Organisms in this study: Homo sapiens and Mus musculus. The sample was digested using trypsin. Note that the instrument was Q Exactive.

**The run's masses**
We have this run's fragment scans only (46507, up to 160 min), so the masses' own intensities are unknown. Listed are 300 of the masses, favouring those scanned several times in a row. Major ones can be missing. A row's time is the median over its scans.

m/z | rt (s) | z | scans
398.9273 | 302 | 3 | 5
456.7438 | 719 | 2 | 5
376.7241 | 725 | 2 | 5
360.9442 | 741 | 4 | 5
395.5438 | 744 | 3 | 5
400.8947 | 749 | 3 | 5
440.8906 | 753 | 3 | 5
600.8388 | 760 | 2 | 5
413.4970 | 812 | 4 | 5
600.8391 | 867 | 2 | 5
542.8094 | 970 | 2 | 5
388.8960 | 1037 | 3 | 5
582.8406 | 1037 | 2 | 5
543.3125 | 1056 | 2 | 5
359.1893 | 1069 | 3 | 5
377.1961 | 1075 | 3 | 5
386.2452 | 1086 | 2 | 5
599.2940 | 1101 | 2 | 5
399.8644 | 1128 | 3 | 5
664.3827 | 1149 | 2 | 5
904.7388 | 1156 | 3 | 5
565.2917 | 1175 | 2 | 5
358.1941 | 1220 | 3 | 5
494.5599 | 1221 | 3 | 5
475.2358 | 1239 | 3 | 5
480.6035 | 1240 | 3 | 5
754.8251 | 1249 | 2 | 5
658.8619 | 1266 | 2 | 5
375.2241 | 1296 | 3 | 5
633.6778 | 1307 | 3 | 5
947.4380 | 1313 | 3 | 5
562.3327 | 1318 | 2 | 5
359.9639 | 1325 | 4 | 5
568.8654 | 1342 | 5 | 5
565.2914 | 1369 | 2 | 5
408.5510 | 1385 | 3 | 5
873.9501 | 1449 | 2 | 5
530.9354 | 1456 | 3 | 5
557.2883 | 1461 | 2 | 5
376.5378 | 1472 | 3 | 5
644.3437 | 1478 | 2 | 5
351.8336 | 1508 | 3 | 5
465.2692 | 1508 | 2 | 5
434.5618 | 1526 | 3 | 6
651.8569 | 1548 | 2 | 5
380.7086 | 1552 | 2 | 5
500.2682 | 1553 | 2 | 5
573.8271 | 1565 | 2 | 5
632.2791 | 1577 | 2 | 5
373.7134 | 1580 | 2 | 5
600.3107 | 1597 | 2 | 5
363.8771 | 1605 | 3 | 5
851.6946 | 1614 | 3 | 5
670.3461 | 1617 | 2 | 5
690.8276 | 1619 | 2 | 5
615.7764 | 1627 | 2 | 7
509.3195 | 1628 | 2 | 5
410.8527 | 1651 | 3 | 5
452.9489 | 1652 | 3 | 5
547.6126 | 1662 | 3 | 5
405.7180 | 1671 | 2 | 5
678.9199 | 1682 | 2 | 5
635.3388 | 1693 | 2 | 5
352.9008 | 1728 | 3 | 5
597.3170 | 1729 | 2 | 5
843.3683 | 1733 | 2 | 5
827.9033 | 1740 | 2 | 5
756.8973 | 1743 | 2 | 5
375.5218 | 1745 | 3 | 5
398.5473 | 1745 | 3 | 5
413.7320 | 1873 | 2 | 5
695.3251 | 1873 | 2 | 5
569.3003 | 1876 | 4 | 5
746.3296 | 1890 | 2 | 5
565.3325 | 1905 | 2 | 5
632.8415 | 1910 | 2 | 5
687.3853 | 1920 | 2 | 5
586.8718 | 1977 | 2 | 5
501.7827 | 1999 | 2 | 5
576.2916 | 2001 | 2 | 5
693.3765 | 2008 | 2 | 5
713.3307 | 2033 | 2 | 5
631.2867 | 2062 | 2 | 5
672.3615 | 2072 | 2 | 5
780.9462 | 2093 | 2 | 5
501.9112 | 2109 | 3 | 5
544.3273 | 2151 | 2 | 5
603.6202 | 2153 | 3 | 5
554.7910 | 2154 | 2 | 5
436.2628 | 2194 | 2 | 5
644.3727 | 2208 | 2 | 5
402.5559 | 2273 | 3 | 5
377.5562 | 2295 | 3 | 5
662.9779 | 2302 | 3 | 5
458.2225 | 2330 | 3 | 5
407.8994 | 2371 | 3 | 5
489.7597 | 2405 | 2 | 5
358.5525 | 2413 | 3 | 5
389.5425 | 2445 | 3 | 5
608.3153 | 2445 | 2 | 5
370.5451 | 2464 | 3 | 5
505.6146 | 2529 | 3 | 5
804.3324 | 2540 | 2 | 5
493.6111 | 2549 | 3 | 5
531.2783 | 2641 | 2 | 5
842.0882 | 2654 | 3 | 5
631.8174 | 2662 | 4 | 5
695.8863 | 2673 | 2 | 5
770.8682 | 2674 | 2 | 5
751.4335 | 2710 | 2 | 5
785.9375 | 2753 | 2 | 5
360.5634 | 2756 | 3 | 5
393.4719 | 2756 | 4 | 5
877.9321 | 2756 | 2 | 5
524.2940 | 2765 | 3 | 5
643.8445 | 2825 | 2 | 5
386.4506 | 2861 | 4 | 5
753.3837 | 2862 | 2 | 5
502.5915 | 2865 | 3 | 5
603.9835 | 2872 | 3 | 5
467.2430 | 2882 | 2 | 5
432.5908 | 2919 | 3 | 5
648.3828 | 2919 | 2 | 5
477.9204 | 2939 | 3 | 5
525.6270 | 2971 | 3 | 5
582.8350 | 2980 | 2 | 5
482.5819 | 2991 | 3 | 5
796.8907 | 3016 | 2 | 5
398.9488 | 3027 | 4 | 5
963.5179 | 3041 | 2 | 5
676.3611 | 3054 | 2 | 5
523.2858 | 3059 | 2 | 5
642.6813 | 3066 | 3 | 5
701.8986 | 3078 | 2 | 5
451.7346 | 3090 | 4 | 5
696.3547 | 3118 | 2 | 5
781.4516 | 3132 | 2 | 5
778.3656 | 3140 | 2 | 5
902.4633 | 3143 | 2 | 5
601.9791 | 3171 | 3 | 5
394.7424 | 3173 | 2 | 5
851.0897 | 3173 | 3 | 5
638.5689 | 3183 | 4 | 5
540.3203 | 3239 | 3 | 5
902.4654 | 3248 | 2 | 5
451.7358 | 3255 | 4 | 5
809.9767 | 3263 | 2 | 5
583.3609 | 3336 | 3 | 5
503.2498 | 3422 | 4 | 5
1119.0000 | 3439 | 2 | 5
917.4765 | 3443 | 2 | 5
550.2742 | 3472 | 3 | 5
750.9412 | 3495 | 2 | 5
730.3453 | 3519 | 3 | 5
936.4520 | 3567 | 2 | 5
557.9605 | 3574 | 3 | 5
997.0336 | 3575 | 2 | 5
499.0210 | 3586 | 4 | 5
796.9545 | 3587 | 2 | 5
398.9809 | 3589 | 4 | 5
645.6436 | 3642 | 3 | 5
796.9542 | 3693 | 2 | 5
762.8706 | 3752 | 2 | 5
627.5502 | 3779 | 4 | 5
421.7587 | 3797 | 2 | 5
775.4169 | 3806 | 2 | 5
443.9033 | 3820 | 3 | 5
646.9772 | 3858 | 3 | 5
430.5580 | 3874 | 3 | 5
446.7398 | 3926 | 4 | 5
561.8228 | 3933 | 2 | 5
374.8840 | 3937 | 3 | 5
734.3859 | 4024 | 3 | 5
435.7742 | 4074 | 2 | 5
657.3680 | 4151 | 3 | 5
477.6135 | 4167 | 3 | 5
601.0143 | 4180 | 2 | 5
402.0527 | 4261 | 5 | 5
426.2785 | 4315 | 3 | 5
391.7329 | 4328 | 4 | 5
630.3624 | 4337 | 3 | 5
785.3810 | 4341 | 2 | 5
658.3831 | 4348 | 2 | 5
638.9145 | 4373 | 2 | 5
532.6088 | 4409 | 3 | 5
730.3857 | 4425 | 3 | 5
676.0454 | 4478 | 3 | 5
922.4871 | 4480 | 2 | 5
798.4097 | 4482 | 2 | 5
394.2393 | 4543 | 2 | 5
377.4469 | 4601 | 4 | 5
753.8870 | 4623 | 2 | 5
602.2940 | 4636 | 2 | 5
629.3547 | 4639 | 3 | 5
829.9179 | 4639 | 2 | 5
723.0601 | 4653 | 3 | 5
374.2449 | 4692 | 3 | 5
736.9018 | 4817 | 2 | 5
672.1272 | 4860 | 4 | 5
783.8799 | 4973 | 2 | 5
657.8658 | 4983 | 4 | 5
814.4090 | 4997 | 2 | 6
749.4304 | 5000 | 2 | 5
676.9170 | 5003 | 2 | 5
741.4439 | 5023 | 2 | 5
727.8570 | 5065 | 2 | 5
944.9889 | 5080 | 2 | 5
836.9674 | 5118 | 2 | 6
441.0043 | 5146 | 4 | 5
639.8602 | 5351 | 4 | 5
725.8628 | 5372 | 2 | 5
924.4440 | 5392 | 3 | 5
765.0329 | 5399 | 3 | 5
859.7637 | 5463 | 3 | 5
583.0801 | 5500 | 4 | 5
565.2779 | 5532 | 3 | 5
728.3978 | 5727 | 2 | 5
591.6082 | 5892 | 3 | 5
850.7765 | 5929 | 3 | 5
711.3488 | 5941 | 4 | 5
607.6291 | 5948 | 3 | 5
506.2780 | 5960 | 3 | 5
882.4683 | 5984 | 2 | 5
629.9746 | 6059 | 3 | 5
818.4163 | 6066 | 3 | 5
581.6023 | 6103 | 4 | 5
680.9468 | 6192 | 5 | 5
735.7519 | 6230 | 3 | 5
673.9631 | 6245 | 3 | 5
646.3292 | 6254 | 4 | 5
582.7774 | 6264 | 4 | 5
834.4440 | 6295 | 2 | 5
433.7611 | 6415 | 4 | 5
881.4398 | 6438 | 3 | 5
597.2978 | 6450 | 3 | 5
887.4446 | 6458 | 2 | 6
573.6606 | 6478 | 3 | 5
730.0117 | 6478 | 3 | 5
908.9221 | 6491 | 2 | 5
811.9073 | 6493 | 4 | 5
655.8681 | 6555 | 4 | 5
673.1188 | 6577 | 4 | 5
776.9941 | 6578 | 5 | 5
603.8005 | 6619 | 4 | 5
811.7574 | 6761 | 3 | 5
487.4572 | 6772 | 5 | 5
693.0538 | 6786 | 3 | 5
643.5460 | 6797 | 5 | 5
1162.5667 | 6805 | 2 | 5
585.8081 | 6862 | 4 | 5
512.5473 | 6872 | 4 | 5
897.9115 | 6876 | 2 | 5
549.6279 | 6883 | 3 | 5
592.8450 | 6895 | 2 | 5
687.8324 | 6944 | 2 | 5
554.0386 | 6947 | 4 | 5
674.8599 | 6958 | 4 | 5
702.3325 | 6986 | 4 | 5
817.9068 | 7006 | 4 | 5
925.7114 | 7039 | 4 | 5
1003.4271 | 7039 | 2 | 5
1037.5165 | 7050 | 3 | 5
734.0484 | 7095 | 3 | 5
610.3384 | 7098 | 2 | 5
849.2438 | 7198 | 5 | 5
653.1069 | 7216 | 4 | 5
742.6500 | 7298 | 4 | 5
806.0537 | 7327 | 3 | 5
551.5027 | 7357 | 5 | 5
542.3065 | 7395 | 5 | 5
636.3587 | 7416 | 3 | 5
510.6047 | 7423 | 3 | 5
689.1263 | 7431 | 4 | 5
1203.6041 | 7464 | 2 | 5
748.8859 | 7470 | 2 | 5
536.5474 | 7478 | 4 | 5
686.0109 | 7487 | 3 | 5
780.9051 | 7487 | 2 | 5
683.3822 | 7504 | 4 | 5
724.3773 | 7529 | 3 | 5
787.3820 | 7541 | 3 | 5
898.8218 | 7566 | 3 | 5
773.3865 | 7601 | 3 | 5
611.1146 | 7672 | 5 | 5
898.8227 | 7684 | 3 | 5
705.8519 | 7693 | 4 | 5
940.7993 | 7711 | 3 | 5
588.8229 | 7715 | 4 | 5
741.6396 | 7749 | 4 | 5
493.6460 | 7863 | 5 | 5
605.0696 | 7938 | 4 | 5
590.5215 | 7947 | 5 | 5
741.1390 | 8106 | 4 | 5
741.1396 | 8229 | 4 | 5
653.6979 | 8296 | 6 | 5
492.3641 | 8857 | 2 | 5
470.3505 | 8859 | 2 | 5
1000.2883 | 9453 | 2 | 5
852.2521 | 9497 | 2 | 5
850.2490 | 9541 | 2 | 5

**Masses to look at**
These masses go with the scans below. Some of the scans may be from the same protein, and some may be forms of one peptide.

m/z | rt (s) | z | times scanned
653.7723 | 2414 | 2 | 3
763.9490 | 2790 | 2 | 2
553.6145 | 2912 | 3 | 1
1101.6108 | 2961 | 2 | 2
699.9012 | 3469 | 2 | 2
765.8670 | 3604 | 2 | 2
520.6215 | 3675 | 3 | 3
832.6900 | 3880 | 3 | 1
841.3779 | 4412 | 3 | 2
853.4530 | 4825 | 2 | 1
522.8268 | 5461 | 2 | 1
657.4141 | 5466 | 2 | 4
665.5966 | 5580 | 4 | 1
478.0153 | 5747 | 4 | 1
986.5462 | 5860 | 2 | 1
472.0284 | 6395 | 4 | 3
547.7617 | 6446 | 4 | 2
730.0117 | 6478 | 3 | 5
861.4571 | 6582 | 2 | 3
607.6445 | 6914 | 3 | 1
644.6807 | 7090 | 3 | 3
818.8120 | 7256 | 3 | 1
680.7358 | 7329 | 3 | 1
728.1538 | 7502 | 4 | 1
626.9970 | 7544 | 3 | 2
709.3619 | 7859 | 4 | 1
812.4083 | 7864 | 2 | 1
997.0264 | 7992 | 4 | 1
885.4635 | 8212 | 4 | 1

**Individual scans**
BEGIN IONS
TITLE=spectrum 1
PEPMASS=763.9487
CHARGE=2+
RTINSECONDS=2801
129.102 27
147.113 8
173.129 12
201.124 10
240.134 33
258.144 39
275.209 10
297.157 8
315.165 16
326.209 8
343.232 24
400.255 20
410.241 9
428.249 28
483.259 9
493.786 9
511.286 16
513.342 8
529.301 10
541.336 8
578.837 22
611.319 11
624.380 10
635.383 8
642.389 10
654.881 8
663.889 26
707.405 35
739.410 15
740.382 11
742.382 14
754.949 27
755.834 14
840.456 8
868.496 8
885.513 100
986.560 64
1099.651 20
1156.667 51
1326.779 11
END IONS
Peaks accounted for:
y1: 147.113
y2: 275.209
y7: 885.513
y8: 986.560
y8²⁺: 493.786
y9: 1099.651
y10: 1156.667
y10²⁺: 578.837
y11²⁺: 635.383
y12: 1326.779
y12²⁺: 663.889
y13²⁺: 707.405
b2: 201.124
b3: 258.144
b5: 428.249
b6: 541.336
b7: 642.389
y1-H2O: 129.102
y7-NH3: 868.496
y12-H2O²⁺: 654.881
b3-H2O: 240.134
b5-H2O: 410.241
b7-H2O: 624.380
a2: 173.129
a5: 400.255
a6: 513.342
precursor-H2O²⁺: 754.949
int SGLG: 315.165
int PEQK: 483.259
int PEQKQ: 611.319
int PEQKQK: 739.410
Best candidate: ISGLGLTPEQKQKK (prob. 99%)
From: Apoptosis-inducing factor 1, mitochondrial (AIFM1, O95831)

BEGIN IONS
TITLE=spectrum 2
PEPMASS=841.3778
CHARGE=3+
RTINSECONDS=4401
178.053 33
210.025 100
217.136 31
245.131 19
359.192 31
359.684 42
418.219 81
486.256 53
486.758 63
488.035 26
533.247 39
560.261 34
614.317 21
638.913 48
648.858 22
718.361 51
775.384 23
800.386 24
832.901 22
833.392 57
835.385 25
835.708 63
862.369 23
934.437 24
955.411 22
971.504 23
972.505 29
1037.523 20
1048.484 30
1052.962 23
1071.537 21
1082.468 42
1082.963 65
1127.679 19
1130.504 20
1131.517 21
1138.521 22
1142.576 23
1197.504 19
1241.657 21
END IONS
Peaks accounted for: nothing assigned
Best candidate: none found

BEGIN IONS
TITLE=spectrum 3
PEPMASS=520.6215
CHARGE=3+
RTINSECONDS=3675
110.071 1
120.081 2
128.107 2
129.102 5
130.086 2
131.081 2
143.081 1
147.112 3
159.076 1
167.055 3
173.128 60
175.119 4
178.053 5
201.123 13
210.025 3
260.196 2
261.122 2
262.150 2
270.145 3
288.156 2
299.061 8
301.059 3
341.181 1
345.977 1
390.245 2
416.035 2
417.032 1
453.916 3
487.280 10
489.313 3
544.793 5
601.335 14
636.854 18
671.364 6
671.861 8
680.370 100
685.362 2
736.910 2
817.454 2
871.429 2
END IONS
Peaks accounted for:
y1: 175.119
y2: 262.150
y3: 390.245
y4: 489.313
y8: 817.454
y9²⁺: 487.280
y10²⁺: 544.793
y11²⁺: 601.335
y12²⁺: 636.854
y13²⁺: 680.370
y13³⁺: 453.916
y14²⁺: 736.910
b2: 201.123
b3: 288.156
y13-H2O²⁺: 671.364
y13-NH3²⁺: 671.861
b3-H2O: 270.145
b4-H2O: 341.181
a2: 173.128
int SA-CO: 131.081
int SA: 159.076
Best candidate: SLSAIDRAGAEVKSR (prob. 99%)
From: Apoptosis-inducing factor 1, mitochondrial (AIFM1, O95831)

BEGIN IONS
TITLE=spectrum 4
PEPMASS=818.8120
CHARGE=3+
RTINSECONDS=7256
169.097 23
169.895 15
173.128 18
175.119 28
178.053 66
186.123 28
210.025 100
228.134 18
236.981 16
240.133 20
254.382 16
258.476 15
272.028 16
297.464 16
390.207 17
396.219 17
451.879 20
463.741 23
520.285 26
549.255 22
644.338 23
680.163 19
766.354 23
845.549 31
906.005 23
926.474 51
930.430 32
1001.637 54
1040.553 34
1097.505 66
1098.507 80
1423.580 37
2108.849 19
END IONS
Peaks accounted for:
y8: 845.549
y10: 1001.637
b6: 644.338
b9: 926.474
b9²⁺: 463.741
b10²⁺: 520.285
b4-H2O: 396.219
Best candidate: EGVKVMPNAIVQSVGVSSGKLLIK picked at isotope +1 (prob. 60%)
From: Apoptosis-inducing factor 1, mitochondrial (AIFM1, O95831), if the peptide is right

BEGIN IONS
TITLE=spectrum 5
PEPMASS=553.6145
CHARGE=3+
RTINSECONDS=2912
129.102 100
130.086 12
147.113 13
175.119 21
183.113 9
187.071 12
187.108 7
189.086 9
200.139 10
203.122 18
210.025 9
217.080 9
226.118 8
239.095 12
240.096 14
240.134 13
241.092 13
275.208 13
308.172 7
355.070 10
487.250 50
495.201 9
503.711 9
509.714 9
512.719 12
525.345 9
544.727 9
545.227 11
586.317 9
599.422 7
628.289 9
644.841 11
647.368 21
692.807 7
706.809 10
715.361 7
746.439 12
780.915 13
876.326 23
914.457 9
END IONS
Peaks accounted for:
y1: 147.113
y4: 487.250
y5: 586.317
y6: 715.361
b2: 200.139
y1-H2O: 129.102
y1-NH3: 130.086
b2-NH3: 183.113
Best candidate: KAALSASEGEEVPQDK (prob. 90%)
From: Apoptosis-inducing factor 1, mitochondrial (AIFM1, O95831)

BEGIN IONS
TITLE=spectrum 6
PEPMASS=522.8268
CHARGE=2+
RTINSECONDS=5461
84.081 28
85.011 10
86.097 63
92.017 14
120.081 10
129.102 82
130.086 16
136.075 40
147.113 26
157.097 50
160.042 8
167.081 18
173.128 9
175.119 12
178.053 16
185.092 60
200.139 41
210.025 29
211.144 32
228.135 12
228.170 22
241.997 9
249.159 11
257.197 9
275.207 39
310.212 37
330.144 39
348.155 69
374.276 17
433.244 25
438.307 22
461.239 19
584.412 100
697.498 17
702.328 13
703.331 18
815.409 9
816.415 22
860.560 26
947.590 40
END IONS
Peaks accounted for:
y1: 147.113
y2: 275.207
y3: 374.276
y5: 584.412
y6: 697.498
y7: 860.560
y8: 947.590
b2: 185.092
b3: 348.155
b4: 461.239
y1-H2O: 129.102
y1-NH3: 130.086
y2-H2O: 257.197
b2-H2O: 167.081
b3-H2O: 330.144
a2: 157.097
a4: 433.244
int IP: 211.144
int VK: 228.170
int PLV: 310.212
int PLVK: 438.307
immonium K-NH3: 84.081
immonium L/I: 86.097
immonium Y: 136.075
Best candidate: PSYIPLVKK (prob. 99%)
From: Oxygen-dependent coproporphyrinogen-III oxidase, mitochondrial (CPOX, P36551)

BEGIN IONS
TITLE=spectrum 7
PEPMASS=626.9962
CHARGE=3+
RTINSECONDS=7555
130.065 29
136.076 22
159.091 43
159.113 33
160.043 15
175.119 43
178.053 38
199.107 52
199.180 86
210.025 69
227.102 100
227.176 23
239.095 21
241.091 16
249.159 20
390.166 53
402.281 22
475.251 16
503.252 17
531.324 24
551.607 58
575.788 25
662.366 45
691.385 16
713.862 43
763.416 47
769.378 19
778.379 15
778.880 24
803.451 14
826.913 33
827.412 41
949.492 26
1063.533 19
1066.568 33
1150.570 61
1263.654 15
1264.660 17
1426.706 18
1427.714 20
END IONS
Peaks accounted for:
y1: 175.119
y3: 402.281
y4: 531.324
y5: 662.366
y6: 763.416
y7: 949.492
y7²⁺: 475.251
y8: 1063.533
y9: 1150.570
y9²⁺: 575.788
y10: 1263.654
y11: 1426.706
y11²⁺: 713.862
y12²⁺: 778.379
y13²⁺: 826.913
y13³⁺: 551.607
b2: 227.176
y12-H2O²⁺: 769.378
a2: 199.180
int PE-CO: 199.107
int PE: 227.102
int PEY: 390.166
int LPEY: 503.252
immonium Y: 136.076
immonium W: 159.091
y12²⁺ M+1: 778.880
y13²⁺ M+1: 827.412
y10 M+1: 1264.660
y11 M+1: 1427.714
Best candidate: ILPEYLSNWTMEKVR (prob. 99%)
From: Apoptosis-inducing factor 1, mitochondrial (AIFM1, O95831)

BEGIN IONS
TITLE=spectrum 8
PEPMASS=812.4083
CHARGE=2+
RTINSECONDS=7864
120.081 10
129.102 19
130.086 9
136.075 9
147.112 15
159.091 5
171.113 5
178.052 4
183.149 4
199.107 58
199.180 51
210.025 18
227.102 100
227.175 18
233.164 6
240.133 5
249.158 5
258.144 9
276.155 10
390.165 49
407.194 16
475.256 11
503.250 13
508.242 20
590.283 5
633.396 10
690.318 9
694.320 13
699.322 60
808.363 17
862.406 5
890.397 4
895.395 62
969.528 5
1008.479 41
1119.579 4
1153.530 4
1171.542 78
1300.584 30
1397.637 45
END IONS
Against scan 7, this peptide measures about 255.16 Da lighter. Shared peaks include scan 7's b2. Shifted by that mass: scan 7's y3 to 147.112 (y1 here), y4 to 276.155 (y2 here), y5 to 407.194 (y3 here), y6 to 508.242 (y4 here), y7 to 694.320 (y5 here).
Peaks accounted for:
y1: 147.112
y2: 276.155
y3: 407.194
y4: 508.242
y5: 694.320
y6: 808.363
y7: 895.395
y8: 1008.479
y9: 1171.542
y10: 1300.584
y11: 1397.637
y11²⁺: 699.322
b2: 227.175
y1-H2O: 129.102
y1-NH3: 130.086
y2-H2O: 258.144
y3-NH3: 390.165
y9-H2O: 1153.530
y11-H2O²⁺: 690.318
a2: 199.180
int PE-CO: 199.107
int PE: 227.102
int LPEY: 503.250
int PEYLS: 590.283
immonium Y: 136.075
immonium W: 159.091
Best candidate: ILPEYLSNWTMEK (prob. 99%)
From: Apoptosis-inducing factor 1, mitochondrial (AIFM1, O95831)

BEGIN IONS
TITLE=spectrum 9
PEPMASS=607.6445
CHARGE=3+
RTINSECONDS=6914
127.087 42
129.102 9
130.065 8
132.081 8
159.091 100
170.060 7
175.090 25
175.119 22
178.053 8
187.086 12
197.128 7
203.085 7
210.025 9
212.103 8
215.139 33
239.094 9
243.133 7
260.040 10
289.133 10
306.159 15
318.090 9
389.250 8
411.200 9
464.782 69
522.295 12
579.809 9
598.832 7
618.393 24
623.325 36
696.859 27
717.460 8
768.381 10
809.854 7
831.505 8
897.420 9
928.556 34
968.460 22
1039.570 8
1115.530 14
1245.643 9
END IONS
Peaks accounted for:
y1: 175.119
y3: 389.250
y5: 618.393
y6: 717.460
y7: 831.505
y8: 928.556
y8²⁺: 464.782
y9²⁺: 522.295
y10²⁺: 579.809
y11: 1245.643
y11²⁺: 623.325
y12²⁺: 696.859
b2: 243.133
b3-H2O: 411.200
a2: 215.139
int PN: 212.103
int SDD: 318.090
immonium W: 159.091
Best candidate: ELWFSDDPNVTKTLR (prob. 99%)
From: Apoptosis-inducing factor 1, mitochondrial (AIFM1, O95831)
Further peaks fit a co-eluting peptide: AMDSDWFAENYMGRK/3 at m/z 607.60, with b2 203.085, y6 768.381, y7 897.420, y8 968.460, y9 1115.530

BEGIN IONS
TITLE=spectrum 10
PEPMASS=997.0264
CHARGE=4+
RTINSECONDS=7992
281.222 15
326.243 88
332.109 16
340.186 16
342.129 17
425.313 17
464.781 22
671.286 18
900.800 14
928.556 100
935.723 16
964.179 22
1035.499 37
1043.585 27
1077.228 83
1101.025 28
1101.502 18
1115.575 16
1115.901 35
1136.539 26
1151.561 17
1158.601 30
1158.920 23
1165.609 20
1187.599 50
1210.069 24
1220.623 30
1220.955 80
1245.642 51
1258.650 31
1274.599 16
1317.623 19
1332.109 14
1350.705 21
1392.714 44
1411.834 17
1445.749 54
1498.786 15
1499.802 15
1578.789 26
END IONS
Compared with scan 9, this peptide measures about 2164.16 Da heavier. Recurring here: scan 9's y8, y8²⁺ and y11.
Peaks accounted for:
y8: 928.556
y8²⁺: 464.781
y9: 1043.585
y10: 1158.601
y11: 1245.642
y12: 1392.714
y13: 1578.789
y24²⁺: 1445.749
y27³⁺: 1077.228
y28³⁺: 1115.575
y30³⁺: 1187.599
y31³⁺: 1220.623
b3: 326.243
b4: 425.313
int SED: 332.109
int PEL: 340.186
int EDP: 342.129
y28³⁺ M+1: 1115.901
y31³⁺ M+1: 1220.955
Best candidate: VLIVSEDPELPYMRPPLSKELWFSDDPNVTKTLR (prob. 90%)
From: Apoptosis-inducing factor 1, mitochondrial (AIFM1, O95831)

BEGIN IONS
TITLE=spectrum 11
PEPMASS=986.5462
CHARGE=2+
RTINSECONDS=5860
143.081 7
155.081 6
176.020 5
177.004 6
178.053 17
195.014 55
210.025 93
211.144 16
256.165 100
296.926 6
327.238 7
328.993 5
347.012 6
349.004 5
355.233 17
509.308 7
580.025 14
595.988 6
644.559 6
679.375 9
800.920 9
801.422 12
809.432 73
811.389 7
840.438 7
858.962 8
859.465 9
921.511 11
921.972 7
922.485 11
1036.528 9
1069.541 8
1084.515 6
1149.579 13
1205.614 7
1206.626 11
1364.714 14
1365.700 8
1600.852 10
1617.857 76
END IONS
Peaks accounted for:
y6: 679.375
y8: 921.511
y12: 1364.714
y15: 1617.857
y15²⁺: 809.432
y16²⁺: 858.962
b2: 143.081
b3: 256.165
b4: 355.233
b6: 509.308
y15-NH3²⁺: 800.920
a4: 327.238
int PG: 155.081
y15-NH3²⁺ M+1: 801.422
y16²⁺ M+1: 859.465
Best candidate: AALVPGVTQVDNKSGFLQK (prob. 90%)
From: Ribosome assembly protein METTL17, mitochondrial (METTL17, Q9H7H0)

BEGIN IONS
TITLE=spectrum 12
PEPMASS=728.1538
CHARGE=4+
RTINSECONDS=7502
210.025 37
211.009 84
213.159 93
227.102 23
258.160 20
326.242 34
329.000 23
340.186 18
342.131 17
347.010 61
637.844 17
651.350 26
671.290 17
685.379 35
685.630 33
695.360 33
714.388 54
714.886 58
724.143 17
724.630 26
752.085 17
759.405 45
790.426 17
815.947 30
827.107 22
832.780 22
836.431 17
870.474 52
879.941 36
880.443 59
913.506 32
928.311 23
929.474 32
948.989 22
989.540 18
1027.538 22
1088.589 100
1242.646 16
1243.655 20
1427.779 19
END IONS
Peaks accounted for:
y9: 1088.589
y12: 1427.779
y12²⁺: 714.388
y14²⁺: 836.431
y15²⁺: 879.941
y16²⁺: 929.474
y12²⁺ M+1: 714.886
y15²⁺ M+1: 880.443
Best candidate: ARDPGARVLIVSEDPELPYMRPPLSK picked at isotope +3 (prob. 60%)
From: Apoptosis-inducing factor 1, mitochondrial (AIFM1, O95831), if the peptide is right

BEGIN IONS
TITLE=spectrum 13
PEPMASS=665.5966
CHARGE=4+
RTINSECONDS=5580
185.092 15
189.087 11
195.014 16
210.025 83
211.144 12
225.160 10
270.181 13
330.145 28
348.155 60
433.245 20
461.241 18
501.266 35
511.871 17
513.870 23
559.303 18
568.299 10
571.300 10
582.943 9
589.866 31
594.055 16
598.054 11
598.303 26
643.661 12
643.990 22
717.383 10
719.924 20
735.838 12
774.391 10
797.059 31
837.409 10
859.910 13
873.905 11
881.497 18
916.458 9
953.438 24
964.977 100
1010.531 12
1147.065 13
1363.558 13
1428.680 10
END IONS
Peaks accounted for:
y4: 501.266
y11: 1363.558
y14²⁺: 859.910
y15²⁺: 916.458
y16²⁺: 964.977
y16³⁺: 643.661
y20³⁺: 797.059
y20⁴⁺: 598.054
b3: 270.181
int PSY-H2O: 330.145
int PSY: 348.155
int PSYI: 461.241
y20⁴⁺ M+1: 598.303
y16³⁺ M+1: 643.990
Best candidate: AVVPSYIPLVKKHC[+57.0215]DDSFTPQEK picked at isotope +1 (prob. 90%)
From: Oxygen-dependent coproporphyrinogen-III oxidase, mitochondrial (CPOX, P36551)

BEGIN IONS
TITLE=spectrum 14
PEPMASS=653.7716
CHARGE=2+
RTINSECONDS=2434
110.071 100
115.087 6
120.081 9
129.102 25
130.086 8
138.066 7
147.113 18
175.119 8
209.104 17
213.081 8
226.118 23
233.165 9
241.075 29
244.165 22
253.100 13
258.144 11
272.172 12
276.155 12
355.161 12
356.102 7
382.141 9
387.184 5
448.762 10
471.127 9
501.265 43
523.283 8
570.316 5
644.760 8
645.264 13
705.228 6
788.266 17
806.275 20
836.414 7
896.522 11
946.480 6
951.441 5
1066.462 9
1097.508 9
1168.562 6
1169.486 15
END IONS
Peaks accounted for:
y1: 147.113
y2: 276.155
y4: 501.265
y7: 836.414
y8: 951.441
y9: 1066.462
y10: 1169.486
b2: 241.075
b3: 356.102
b4: 471.127
b6: 705.228
b7: 806.275
y1-H2O: 129.102
y1-NH3: 130.086
y2-H2O: 258.144
y3-NH3: 387.184
b7-H2O: 788.266
a2: 213.081
precursor-H2O²⁺: 644.760
precursor-NH3²⁺: 645.264
int PQ: 226.118
int PQE: 355.161
immonium H: 110.071
immonium F: 120.081
Best candidate: HCDDSFTPQEK (prob. 99%)
From: Oxygen-dependent coproporphyrinogen-III oxidase, mitochondrial (CPOX, P36551)

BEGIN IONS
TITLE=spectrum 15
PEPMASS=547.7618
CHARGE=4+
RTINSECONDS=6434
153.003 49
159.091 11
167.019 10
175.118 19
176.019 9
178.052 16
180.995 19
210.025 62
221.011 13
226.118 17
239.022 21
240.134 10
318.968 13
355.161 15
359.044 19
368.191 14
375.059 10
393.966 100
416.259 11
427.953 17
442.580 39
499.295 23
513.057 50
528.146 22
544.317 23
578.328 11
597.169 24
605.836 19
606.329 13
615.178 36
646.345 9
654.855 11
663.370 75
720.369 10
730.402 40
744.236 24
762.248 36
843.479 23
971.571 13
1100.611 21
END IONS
Peaks accounted for:
y1: 175.118
y3: 416.259
y4: 544.317
y5: 730.402
y6: 843.479
y7: 971.571
y8: 1100.611
y10²⁺: 663.370
y10³⁺: 442.580
b4: 528.146
b5: 615.178
b6: 762.248
y9-H2O²⁺: 605.836
y9-NH3²⁺: 606.329
y10-NH3²⁺: 654.855
b5-H2O: 597.169
b6-H2O: 744.236
int PQ: 226.118
int PQE: 355.161
immonium W: 159.091
Best candidate: HC[+57.0215]DDSFTPQEKLWQQLR (prob. 99%)
From: Oxygen-dependent coproporphyrinogen-III oxidase, mitochondrial (CPOX, P36551)

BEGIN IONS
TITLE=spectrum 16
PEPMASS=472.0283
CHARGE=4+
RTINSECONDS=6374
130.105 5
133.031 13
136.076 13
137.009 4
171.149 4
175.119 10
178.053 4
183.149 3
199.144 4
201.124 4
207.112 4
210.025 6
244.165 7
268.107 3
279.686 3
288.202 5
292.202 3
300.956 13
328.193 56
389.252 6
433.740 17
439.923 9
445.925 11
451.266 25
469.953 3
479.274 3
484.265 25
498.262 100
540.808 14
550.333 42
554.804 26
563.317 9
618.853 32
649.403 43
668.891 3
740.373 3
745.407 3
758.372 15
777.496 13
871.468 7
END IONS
Peaks accounted for: nothing assigned
Best candidate: unidentified

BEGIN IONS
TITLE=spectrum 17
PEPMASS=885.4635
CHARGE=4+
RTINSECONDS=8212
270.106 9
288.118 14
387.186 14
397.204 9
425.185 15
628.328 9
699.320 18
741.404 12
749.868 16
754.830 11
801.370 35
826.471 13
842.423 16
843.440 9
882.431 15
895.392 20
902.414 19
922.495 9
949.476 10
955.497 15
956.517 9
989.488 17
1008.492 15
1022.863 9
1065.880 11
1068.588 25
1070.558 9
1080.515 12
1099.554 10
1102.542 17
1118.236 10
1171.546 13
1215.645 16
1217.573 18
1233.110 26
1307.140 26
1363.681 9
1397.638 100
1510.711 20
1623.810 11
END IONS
Peaks accounted for:
y7: 895.392
y8: 1008.492
y9: 1171.546
y11: 1397.638
y11²⁺: 699.320
y12: 1510.711
y13: 1623.810
y21²⁺: 1233.110
y29³⁺: 1118.236
int GTE-H2O: 270.106
int GTE: 288.118
int GTEV: 387.186
Best candidate: ALGTEVIQLFPEKGNMGKILPEYLSNWTMEK picked at isotope +2 (prob. 85%) / ALGTEVIQLFPEKGN[+0.9840]MGKILPEYLSNWTMEK picked at isotope +1 (prob. 5%)
Either deamidation, or the instrument picked a heavier isotope.
From: Apoptosis-inducing factor 1, mitochondrial (AIFM1, O95831)

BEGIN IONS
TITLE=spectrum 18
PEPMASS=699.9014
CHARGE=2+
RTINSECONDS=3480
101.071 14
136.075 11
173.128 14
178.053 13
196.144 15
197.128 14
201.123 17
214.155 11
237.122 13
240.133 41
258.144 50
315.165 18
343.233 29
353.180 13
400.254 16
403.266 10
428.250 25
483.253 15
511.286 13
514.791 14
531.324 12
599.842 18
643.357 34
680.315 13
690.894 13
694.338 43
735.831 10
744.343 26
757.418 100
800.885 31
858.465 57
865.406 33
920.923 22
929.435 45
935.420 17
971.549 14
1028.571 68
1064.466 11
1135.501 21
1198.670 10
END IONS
Relative to scan 1, the neutral mass is about 128.09 Da lighter. The peaks in common include scan 1's b2, b3 and b5. Moved by the same mass, divided by the ion's charge: that scan's y7 to 757.418 (y6 here), y8 to 858.465 (y7 here), y9 to 971.549 (y8 here), y10 to 1028.571 (y9 here), y10²⁺ to 514.791 (y9²⁺ here).
Peaks accounted for:
y3: 403.266
y4: 531.324
y6: 757.418
y7: 858.465
y8: 971.549
y9: 1028.571
y9²⁺: 514.791
y11: 1198.670
y11²⁺: 599.842
y12²⁺: 643.357
b2: 201.123
b3: 258.144
b5: 428.250
b3-H2O: 240.133
a2: 173.128
a5: 400.254
precursor-H2O²⁺: 690.894
int SGLG: 315.165
int PEQK: 483.253
immonium Q: 101.071
Best candidate: ISGLGLTPEQKQK (prob. 99%)
From: Apoptosis-inducing factor 1, mitochondrial (AIFM1, O95831)

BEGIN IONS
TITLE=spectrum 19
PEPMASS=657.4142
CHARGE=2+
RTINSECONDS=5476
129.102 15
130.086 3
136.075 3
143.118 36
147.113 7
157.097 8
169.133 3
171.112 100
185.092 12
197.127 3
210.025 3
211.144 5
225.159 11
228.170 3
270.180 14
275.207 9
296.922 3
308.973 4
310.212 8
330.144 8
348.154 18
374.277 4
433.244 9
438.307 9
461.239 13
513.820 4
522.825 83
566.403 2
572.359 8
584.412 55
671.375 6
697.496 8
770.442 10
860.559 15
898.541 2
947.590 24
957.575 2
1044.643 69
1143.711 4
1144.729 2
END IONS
Against scan 6, the neutral mass is about 269.17 Da heavier. The peaks in common include that scan's y1, y2, y3, y5, y6, y7 and y8.
Peaks accounted for:
y1: 147.113
y2: 275.207
y3: 374.277
y5: 584.412
y6: 697.496
y7: 860.559
y8: 947.590
y9: 1044.643
y9²⁺: 522.825
y10: 1143.711
y10²⁺: 572.359
b2: 171.112
b3: 270.180
y1-H2O: 129.102
y1-NH3: 130.086
y9-H2O²⁺: 513.820
a2: 143.118
int PS-CO: 157.097
int VP-CO: 169.133
int PS: 185.092
int VP: 197.127
int IP: 211.144
int VK: 228.170
int PLV: 310.212
int PSY-H2O: 330.144
int PSY: 348.154
int PLVK: 438.307
int PSYI: 461.239
int PSYIPL: 671.375
immonium Y: 136.075
Best candidate: AVVPSYIPLVKK (prob. 99%)
From: Oxygen-dependent coproporphyrinogen-III oxidase, mitochondrial (CPOX, P36551)

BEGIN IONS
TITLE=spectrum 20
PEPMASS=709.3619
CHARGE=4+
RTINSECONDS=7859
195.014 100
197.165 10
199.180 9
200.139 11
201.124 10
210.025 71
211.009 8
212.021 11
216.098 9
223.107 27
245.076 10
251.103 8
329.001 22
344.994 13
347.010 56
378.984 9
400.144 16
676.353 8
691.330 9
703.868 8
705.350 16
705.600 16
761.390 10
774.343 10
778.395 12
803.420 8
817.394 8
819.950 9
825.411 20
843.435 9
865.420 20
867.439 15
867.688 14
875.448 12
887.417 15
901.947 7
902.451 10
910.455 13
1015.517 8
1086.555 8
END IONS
Peaks accounted for:
y3: 400.144
y6: 774.343
y7: 887.417
y8: 1015.517
y9: 1086.555
b5³⁺: 200.139
b12²⁺: 703.868
b14²⁺: 825.411
b16²⁺: 910.455
y2-H2O: 245.076
b16-NH3²⁺: 901.947
b16-NH3²⁺ M+1: 902.451
Best candidate: KIIKDGEQHEDLNEVAKLFNIHED (prob. 90%)
From: Apoptosis-inducing factor 1, mitochondrial (AIFM1, O95831)

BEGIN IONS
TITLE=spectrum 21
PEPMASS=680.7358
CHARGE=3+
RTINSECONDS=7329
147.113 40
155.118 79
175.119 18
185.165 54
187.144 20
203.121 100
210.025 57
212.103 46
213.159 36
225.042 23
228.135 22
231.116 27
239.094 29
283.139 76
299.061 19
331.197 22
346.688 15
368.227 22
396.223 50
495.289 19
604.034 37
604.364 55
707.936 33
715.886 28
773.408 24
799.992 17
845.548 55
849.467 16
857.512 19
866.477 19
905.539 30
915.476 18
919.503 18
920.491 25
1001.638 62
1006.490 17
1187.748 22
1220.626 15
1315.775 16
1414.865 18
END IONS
Peaks accounted for:
y1: 147.113
y3²⁺: 187.144
y8: 845.548
y10: 1001.638
y12: 1187.748
y13: 1315.775
y14: 1414.865
y14²⁺: 707.936
y16²⁺: 799.992
y18²⁺: 905.539
y18³⁺: 604.034
b2: 231.116
a2: 203.121
int PNA: 283.139
int PNAI: 396.223
int PNAIV: 495.289
y18³⁺ M+1: 604.364
Best candidate: VMPNAIVQSVGVSSGKLLIK (prob. 90%)
From: Apoptosis-inducing factor 1, mitochondrial (AIFM1, O95831)

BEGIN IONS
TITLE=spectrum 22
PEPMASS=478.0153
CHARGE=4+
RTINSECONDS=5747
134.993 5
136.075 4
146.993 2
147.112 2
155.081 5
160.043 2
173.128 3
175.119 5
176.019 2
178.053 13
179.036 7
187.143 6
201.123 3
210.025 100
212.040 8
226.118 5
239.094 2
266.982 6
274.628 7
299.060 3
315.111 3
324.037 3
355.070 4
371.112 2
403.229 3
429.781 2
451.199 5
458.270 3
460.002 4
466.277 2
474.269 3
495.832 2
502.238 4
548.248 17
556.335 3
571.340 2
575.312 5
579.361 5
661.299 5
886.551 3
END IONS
Peaks accounted for:
y1: 147.112
y4: 451.199
y5: 548.248
y5²⁺: 274.628
b9: 886.551
b12²⁺: 556.335
y10-H2O²⁺: 502.238
Best candidate: GKKGVLFGVPGAFTPGC[+57.0215]SK picked at isotope +2 (prob. 70%)
From: Peroxiredoxin-5, mitochondrial (PRDX5, P30044), if the peptide is right

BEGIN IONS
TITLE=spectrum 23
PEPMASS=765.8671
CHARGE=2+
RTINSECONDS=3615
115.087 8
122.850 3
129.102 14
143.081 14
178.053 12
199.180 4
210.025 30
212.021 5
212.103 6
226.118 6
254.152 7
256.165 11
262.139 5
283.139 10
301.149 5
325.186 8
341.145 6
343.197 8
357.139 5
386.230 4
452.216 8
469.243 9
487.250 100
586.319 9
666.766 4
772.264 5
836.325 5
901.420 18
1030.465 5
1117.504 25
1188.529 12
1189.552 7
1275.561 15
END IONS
Peaks accounted for:
y2: 262.139
y4: 487.250
y5: 586.319
y8: 901.420
y9: 1030.465
y10: 1117.504
y11: 1188.529
y12: 1275.561
b2: 143.081
b3: 256.165
b4: 343.197
y1-H2O: 129.102
y4-H2O: 469.243
b4-H2O: 325.186
a2: 115.087
int PQ: 226.118
int PQD: 341.145
Best candidate: AALSASEGEEVPQDK (prob. 99%)
From: Apoptosis-inducing factor 1, mitochondrial (AIFM1, O95831)

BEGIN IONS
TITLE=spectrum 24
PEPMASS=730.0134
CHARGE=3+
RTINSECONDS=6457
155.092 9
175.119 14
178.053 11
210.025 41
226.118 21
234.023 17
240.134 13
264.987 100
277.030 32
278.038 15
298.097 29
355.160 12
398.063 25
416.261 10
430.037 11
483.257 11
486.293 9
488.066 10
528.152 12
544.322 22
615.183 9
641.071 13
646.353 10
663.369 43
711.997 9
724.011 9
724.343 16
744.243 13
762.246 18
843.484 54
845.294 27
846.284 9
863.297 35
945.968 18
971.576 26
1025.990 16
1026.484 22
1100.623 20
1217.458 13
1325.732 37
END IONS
Same neutral mass as scan 15, in a different charge state and at about the same time. Shared peaks include that scan's b6, y1, y3, y4, y6, y7, y8 and y10²⁺.
Peaks accounted for:
y1: 175.119
y3: 416.261
y4: 544.322
y6: 843.484
y7: 971.576
y7²⁺: 486.293
y8: 1100.623
y10: 1325.732
y10²⁺: 663.369
y15²⁺: 945.968
y16²⁺: 1025.990
b2: 298.097
b4: 528.152
b5: 615.183
b6: 762.246
b7: 863.297
b10: 1217.458
b6-H2O: 744.243
b7-H2O: 845.294
precursor-H2O³⁺: 724.011
precursor-NH3³⁺: 724.343
int PQ: 226.118
int PQE: 355.160
int PQEK: 483.257
y16²⁺ M+1: 1026.484
Best candidate: HC[+57.0215]DDSFTPQEKLWQQLR (prob. 99%)
From: Oxygen-dependent coproporphyrinogen-III oxidase, mitochondrial (CPOX, P36551)

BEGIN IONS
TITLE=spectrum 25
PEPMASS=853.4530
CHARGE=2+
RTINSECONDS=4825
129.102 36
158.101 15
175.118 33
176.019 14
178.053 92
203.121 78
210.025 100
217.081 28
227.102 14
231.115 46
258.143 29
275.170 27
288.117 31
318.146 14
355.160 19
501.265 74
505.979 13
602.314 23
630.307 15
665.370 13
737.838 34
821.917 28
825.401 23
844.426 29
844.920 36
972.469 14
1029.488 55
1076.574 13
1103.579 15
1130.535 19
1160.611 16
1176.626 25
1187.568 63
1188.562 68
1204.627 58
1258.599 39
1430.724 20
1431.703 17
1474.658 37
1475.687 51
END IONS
Peaks accounted for:
y2: 275.170
y4: 501.265
y5: 602.314
b10: 1103.579
b11: 1204.627
b13: 1430.724
y1-H2O: 129.102
y2-NH3: 258.143
a11: 1176.626
precursor-NH3²⁺: 844.426
precursor-NH3²⁺ M+1: 844.920
Best candidate: YNERISGLGLTPEQK picked at isotope +1 (prob. 60%)
From: Apoptosis-inducing factor 1, mitochondrial (AIFM1, O95831), if the peptide is right

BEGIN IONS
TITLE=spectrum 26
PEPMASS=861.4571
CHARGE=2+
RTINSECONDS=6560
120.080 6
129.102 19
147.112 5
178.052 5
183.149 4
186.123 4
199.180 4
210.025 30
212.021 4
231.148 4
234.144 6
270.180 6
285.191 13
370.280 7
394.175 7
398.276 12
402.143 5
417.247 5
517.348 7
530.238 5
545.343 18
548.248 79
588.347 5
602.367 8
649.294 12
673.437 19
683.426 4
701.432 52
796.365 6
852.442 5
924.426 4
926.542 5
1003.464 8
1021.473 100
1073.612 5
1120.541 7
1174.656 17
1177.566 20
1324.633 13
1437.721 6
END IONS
Peaks accounted for:
y1: 147.112
y2: 234.144
y3: 394.175
y5: 548.248
y6: 649.294
y7: 796.365
y9: 924.426
y10: 1021.473
y11: 1120.541
y12: 1177.566
y13: 1324.633
y14: 1437.721
b2: 186.123
b3: 285.191
b4: 398.276
b5: 545.343
b6: 602.367
b7: 701.432
b10: 926.542
b11: 1073.612
b12: 1174.656
y1-H2O: 129.102
y5-H2O: 530.238
y10-H2O: 1003.464
b7-H2O: 683.426
a4: 370.280
a5: 517.348
a7: 673.437
precursor-H2O²⁺: 852.442
int GVL: 270.180
int PGC[+57.0215]S: 402.143
int GVLF: 417.247
immonium F: 120.080
Best candidate: KGVLFGVPGAFTPGC[+57.0215]SK (prob. 99%)
From: Peroxiredoxin-5, mitochondrial (PRDX5, P30044)

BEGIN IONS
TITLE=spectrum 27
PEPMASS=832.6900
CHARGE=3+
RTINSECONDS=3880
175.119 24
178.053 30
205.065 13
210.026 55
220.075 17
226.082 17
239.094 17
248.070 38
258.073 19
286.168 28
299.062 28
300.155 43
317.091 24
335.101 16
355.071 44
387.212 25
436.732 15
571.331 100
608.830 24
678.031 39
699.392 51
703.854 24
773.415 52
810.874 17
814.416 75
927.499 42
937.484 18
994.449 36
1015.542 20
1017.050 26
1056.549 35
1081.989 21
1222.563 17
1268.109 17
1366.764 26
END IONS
Peaks accounted for:
y1: 175.119
y6: 571.331
y6²⁺: 286.168
y8: 699.392
y9: 814.416
y10: 927.499
y11: 1056.549
y22²⁺: 994.449
b2: 248.070
b3: 335.101
b3-H2O: 317.091
a2: 220.075
int GLE: 300.155
Best candidate: C[+57.0215]SSSSGGGSSGDEDGLELDGAPGGGKR (prob. 90%)
From: Protein RCC2 (RCC2, Q9P258)

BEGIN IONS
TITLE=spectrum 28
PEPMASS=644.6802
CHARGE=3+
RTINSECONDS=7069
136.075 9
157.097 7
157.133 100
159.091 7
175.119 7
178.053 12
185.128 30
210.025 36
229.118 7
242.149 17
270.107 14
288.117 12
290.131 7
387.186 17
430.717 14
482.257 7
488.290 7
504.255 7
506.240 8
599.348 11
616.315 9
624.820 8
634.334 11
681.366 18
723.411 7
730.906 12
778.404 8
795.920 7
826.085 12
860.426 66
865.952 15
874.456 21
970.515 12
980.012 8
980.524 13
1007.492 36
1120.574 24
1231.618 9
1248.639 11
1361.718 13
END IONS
Peaks accounted for:
y5: 506.240
y6: 634.334
y8: 860.426
y8²⁺: 430.717
y9: 1007.492
y9²⁺: 504.255
y10: 1120.574
y11: 1248.639
y11²⁺: 624.820
y12: 1361.718
y12²⁺: 681.366
y13²⁺: 730.906
y16²⁺: 874.456
b2: 185.128
b3: 242.149
y11-NH3: 1231.618
y11-NH3²⁺: 616.315
y16-NH3²⁺: 865.952
a2: 157.133
int EV: 229.118
int GTE-H2O: 270.107
int GTE: 288.117
int GTEV: 387.186
Best candidate: ALGTEVIQLFPEKGNMGK (prob. 99%)
From: Apoptosis-inducing factor 1, mitochondrial (AIFM1, O95831)

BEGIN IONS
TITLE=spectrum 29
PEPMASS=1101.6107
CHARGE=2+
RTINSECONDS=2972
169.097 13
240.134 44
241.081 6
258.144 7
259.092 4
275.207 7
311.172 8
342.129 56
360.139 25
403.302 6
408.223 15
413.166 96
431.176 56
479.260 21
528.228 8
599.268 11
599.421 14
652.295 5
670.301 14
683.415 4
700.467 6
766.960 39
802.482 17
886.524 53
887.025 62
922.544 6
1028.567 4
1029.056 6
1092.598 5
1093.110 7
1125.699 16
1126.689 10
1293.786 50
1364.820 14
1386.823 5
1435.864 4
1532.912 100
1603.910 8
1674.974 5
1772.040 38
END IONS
Peaks accounted for:
y2: 275.207
y3: 403.302
y5: 599.421
y6: 700.467
y10: 1125.699
y12: 1293.786
y13: 1364.820
y14: 1435.864
y15: 1532.912
y15²⁺: 766.960
y16²⁺: 802.482
y17: 1674.974
y18: 1772.040
y18²⁺: 886.524
b2: 259.092
b3: 360.139
b4: 431.176
b5: 528.228
b6: 599.268
b7: 670.301
b21²⁺: 1028.567
b2-H2O: 241.081
b3-H2O: 342.129
b4-H2O: 413.166
b7-H2O: 652.295
precursor-H2O²⁺: 1092.598
int AP: 169.097
int APA: 240.134
int EK: 258.144
int APAA: 311.172
int PAAPA: 408.223
int PAAPAA: 479.260
y18²⁺ M+1: 887.025
Best candidate: [+42.0106]-SETAPAAPAAPAPAEKTPVKKK (prob. 99%)
From: Histone H1.4 (H1-4, P10412)

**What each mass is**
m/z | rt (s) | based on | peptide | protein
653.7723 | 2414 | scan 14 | HCDDSFTPQEK | CPOX
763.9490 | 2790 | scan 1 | ISGLGLTPEQKQKK | AIFM1
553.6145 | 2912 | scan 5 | KAALSASEGEEVPQDK | AIFM1
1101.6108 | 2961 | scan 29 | [+42.0106]-SETAPAAPAAPAPAEKTPVKKK | H1-4
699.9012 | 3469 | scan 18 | ISGLGLTPEQKQK | AIFM1
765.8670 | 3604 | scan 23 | AALSASEGEEVPQDK | AIFM1
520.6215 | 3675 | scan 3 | SLSAIDRAGAEVKSR | AIFM1
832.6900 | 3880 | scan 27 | C[+57.0215]SSSSGGGSSGDEDGLELDGAPGGGKR | RCC2
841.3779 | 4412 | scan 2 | not assigned | -
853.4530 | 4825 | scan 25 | YNERISGLGLTPEQK picked at isotope +1 (uncertain) | AIFM1, if the peptide is right
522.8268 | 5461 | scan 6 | PSYIPLVKK | CPOX
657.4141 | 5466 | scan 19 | AVVPSYIPLVKK | CPOX
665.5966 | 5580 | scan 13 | AVVPSYIPLVKKHC[+57.0215]DDSFTPQEK picked at isotope +1 | CPOX
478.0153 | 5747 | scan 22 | GKKGVLFGVPGAFTPGC[+57.0215]SK picked at isotope +2 (uncertain) | PRDX5, if the peptide is right
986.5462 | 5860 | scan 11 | AALVPGVTQVDNKSGFLQK | METTL17
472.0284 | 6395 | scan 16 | not assigned | -
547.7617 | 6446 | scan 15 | HC[+57.0215]DDSFTPQEKLWQQLR | CPOX
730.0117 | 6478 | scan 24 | HC[+57.0215]DDSFTPQEKLWQQLR | CPOX
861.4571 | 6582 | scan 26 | KGVLFGVPGAFTPGC[+57.0215]SK | PRDX5
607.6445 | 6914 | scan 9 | ELWFSDDPNVTKTLR | AIFM1
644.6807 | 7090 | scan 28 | ALGTEVIQLFPEKGNMGK | AIFM1
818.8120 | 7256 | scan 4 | EGVKVMPNAIVQSVGVSSGKLLIK picked at isotope +1 (uncertain) | AIFM1, if the peptide is right
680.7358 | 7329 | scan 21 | VMPNAIVQSVGVSSGKLLIK | AIFM1
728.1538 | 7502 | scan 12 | ARDPGARVLIVSEDPELPYMRPPLSK picked at isotope +3 (uncertain) | AIFM1, if the peptide is right
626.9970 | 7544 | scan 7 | ILPEYLSNWTMEKVR | AIFM1
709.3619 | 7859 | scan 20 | KIIKDGEQHEDLNEVAKLFNIHED | AIFM1
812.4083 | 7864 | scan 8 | ILPEYLSNWTMEK | AIFM1
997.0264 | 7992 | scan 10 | VLIVSEDPELPYMRPPLSKELWFSDDPNVTKTLR | AIFM1
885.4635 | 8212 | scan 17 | ALGTEVIQLFPEKGNMGKILPEYLSNWTMEK picked at isotope +2 | AIFM1

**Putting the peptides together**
- Scans 1, 3, 5, 7, 8, 9, 10, 17, 18, 20, 21, 23 and 28: 13 peptides of Apoptosis-inducing factor 1, mitochondrial (AIFM1, O95831). These scans cover residues 99-127, 159-192, 266-280, 325-357, 363-382 and 590-613 of its 613 residues. Scans 4, 12 and 25 may belong here too.
- Scans 6, 13, 14, 15, 19 and 24: 5 peptides of Oxygen-dependent coproporphyrinogen-III oxidase, mitochondrial (CPOX, P36551). These scans cover residues 360-388 of its 454 residues.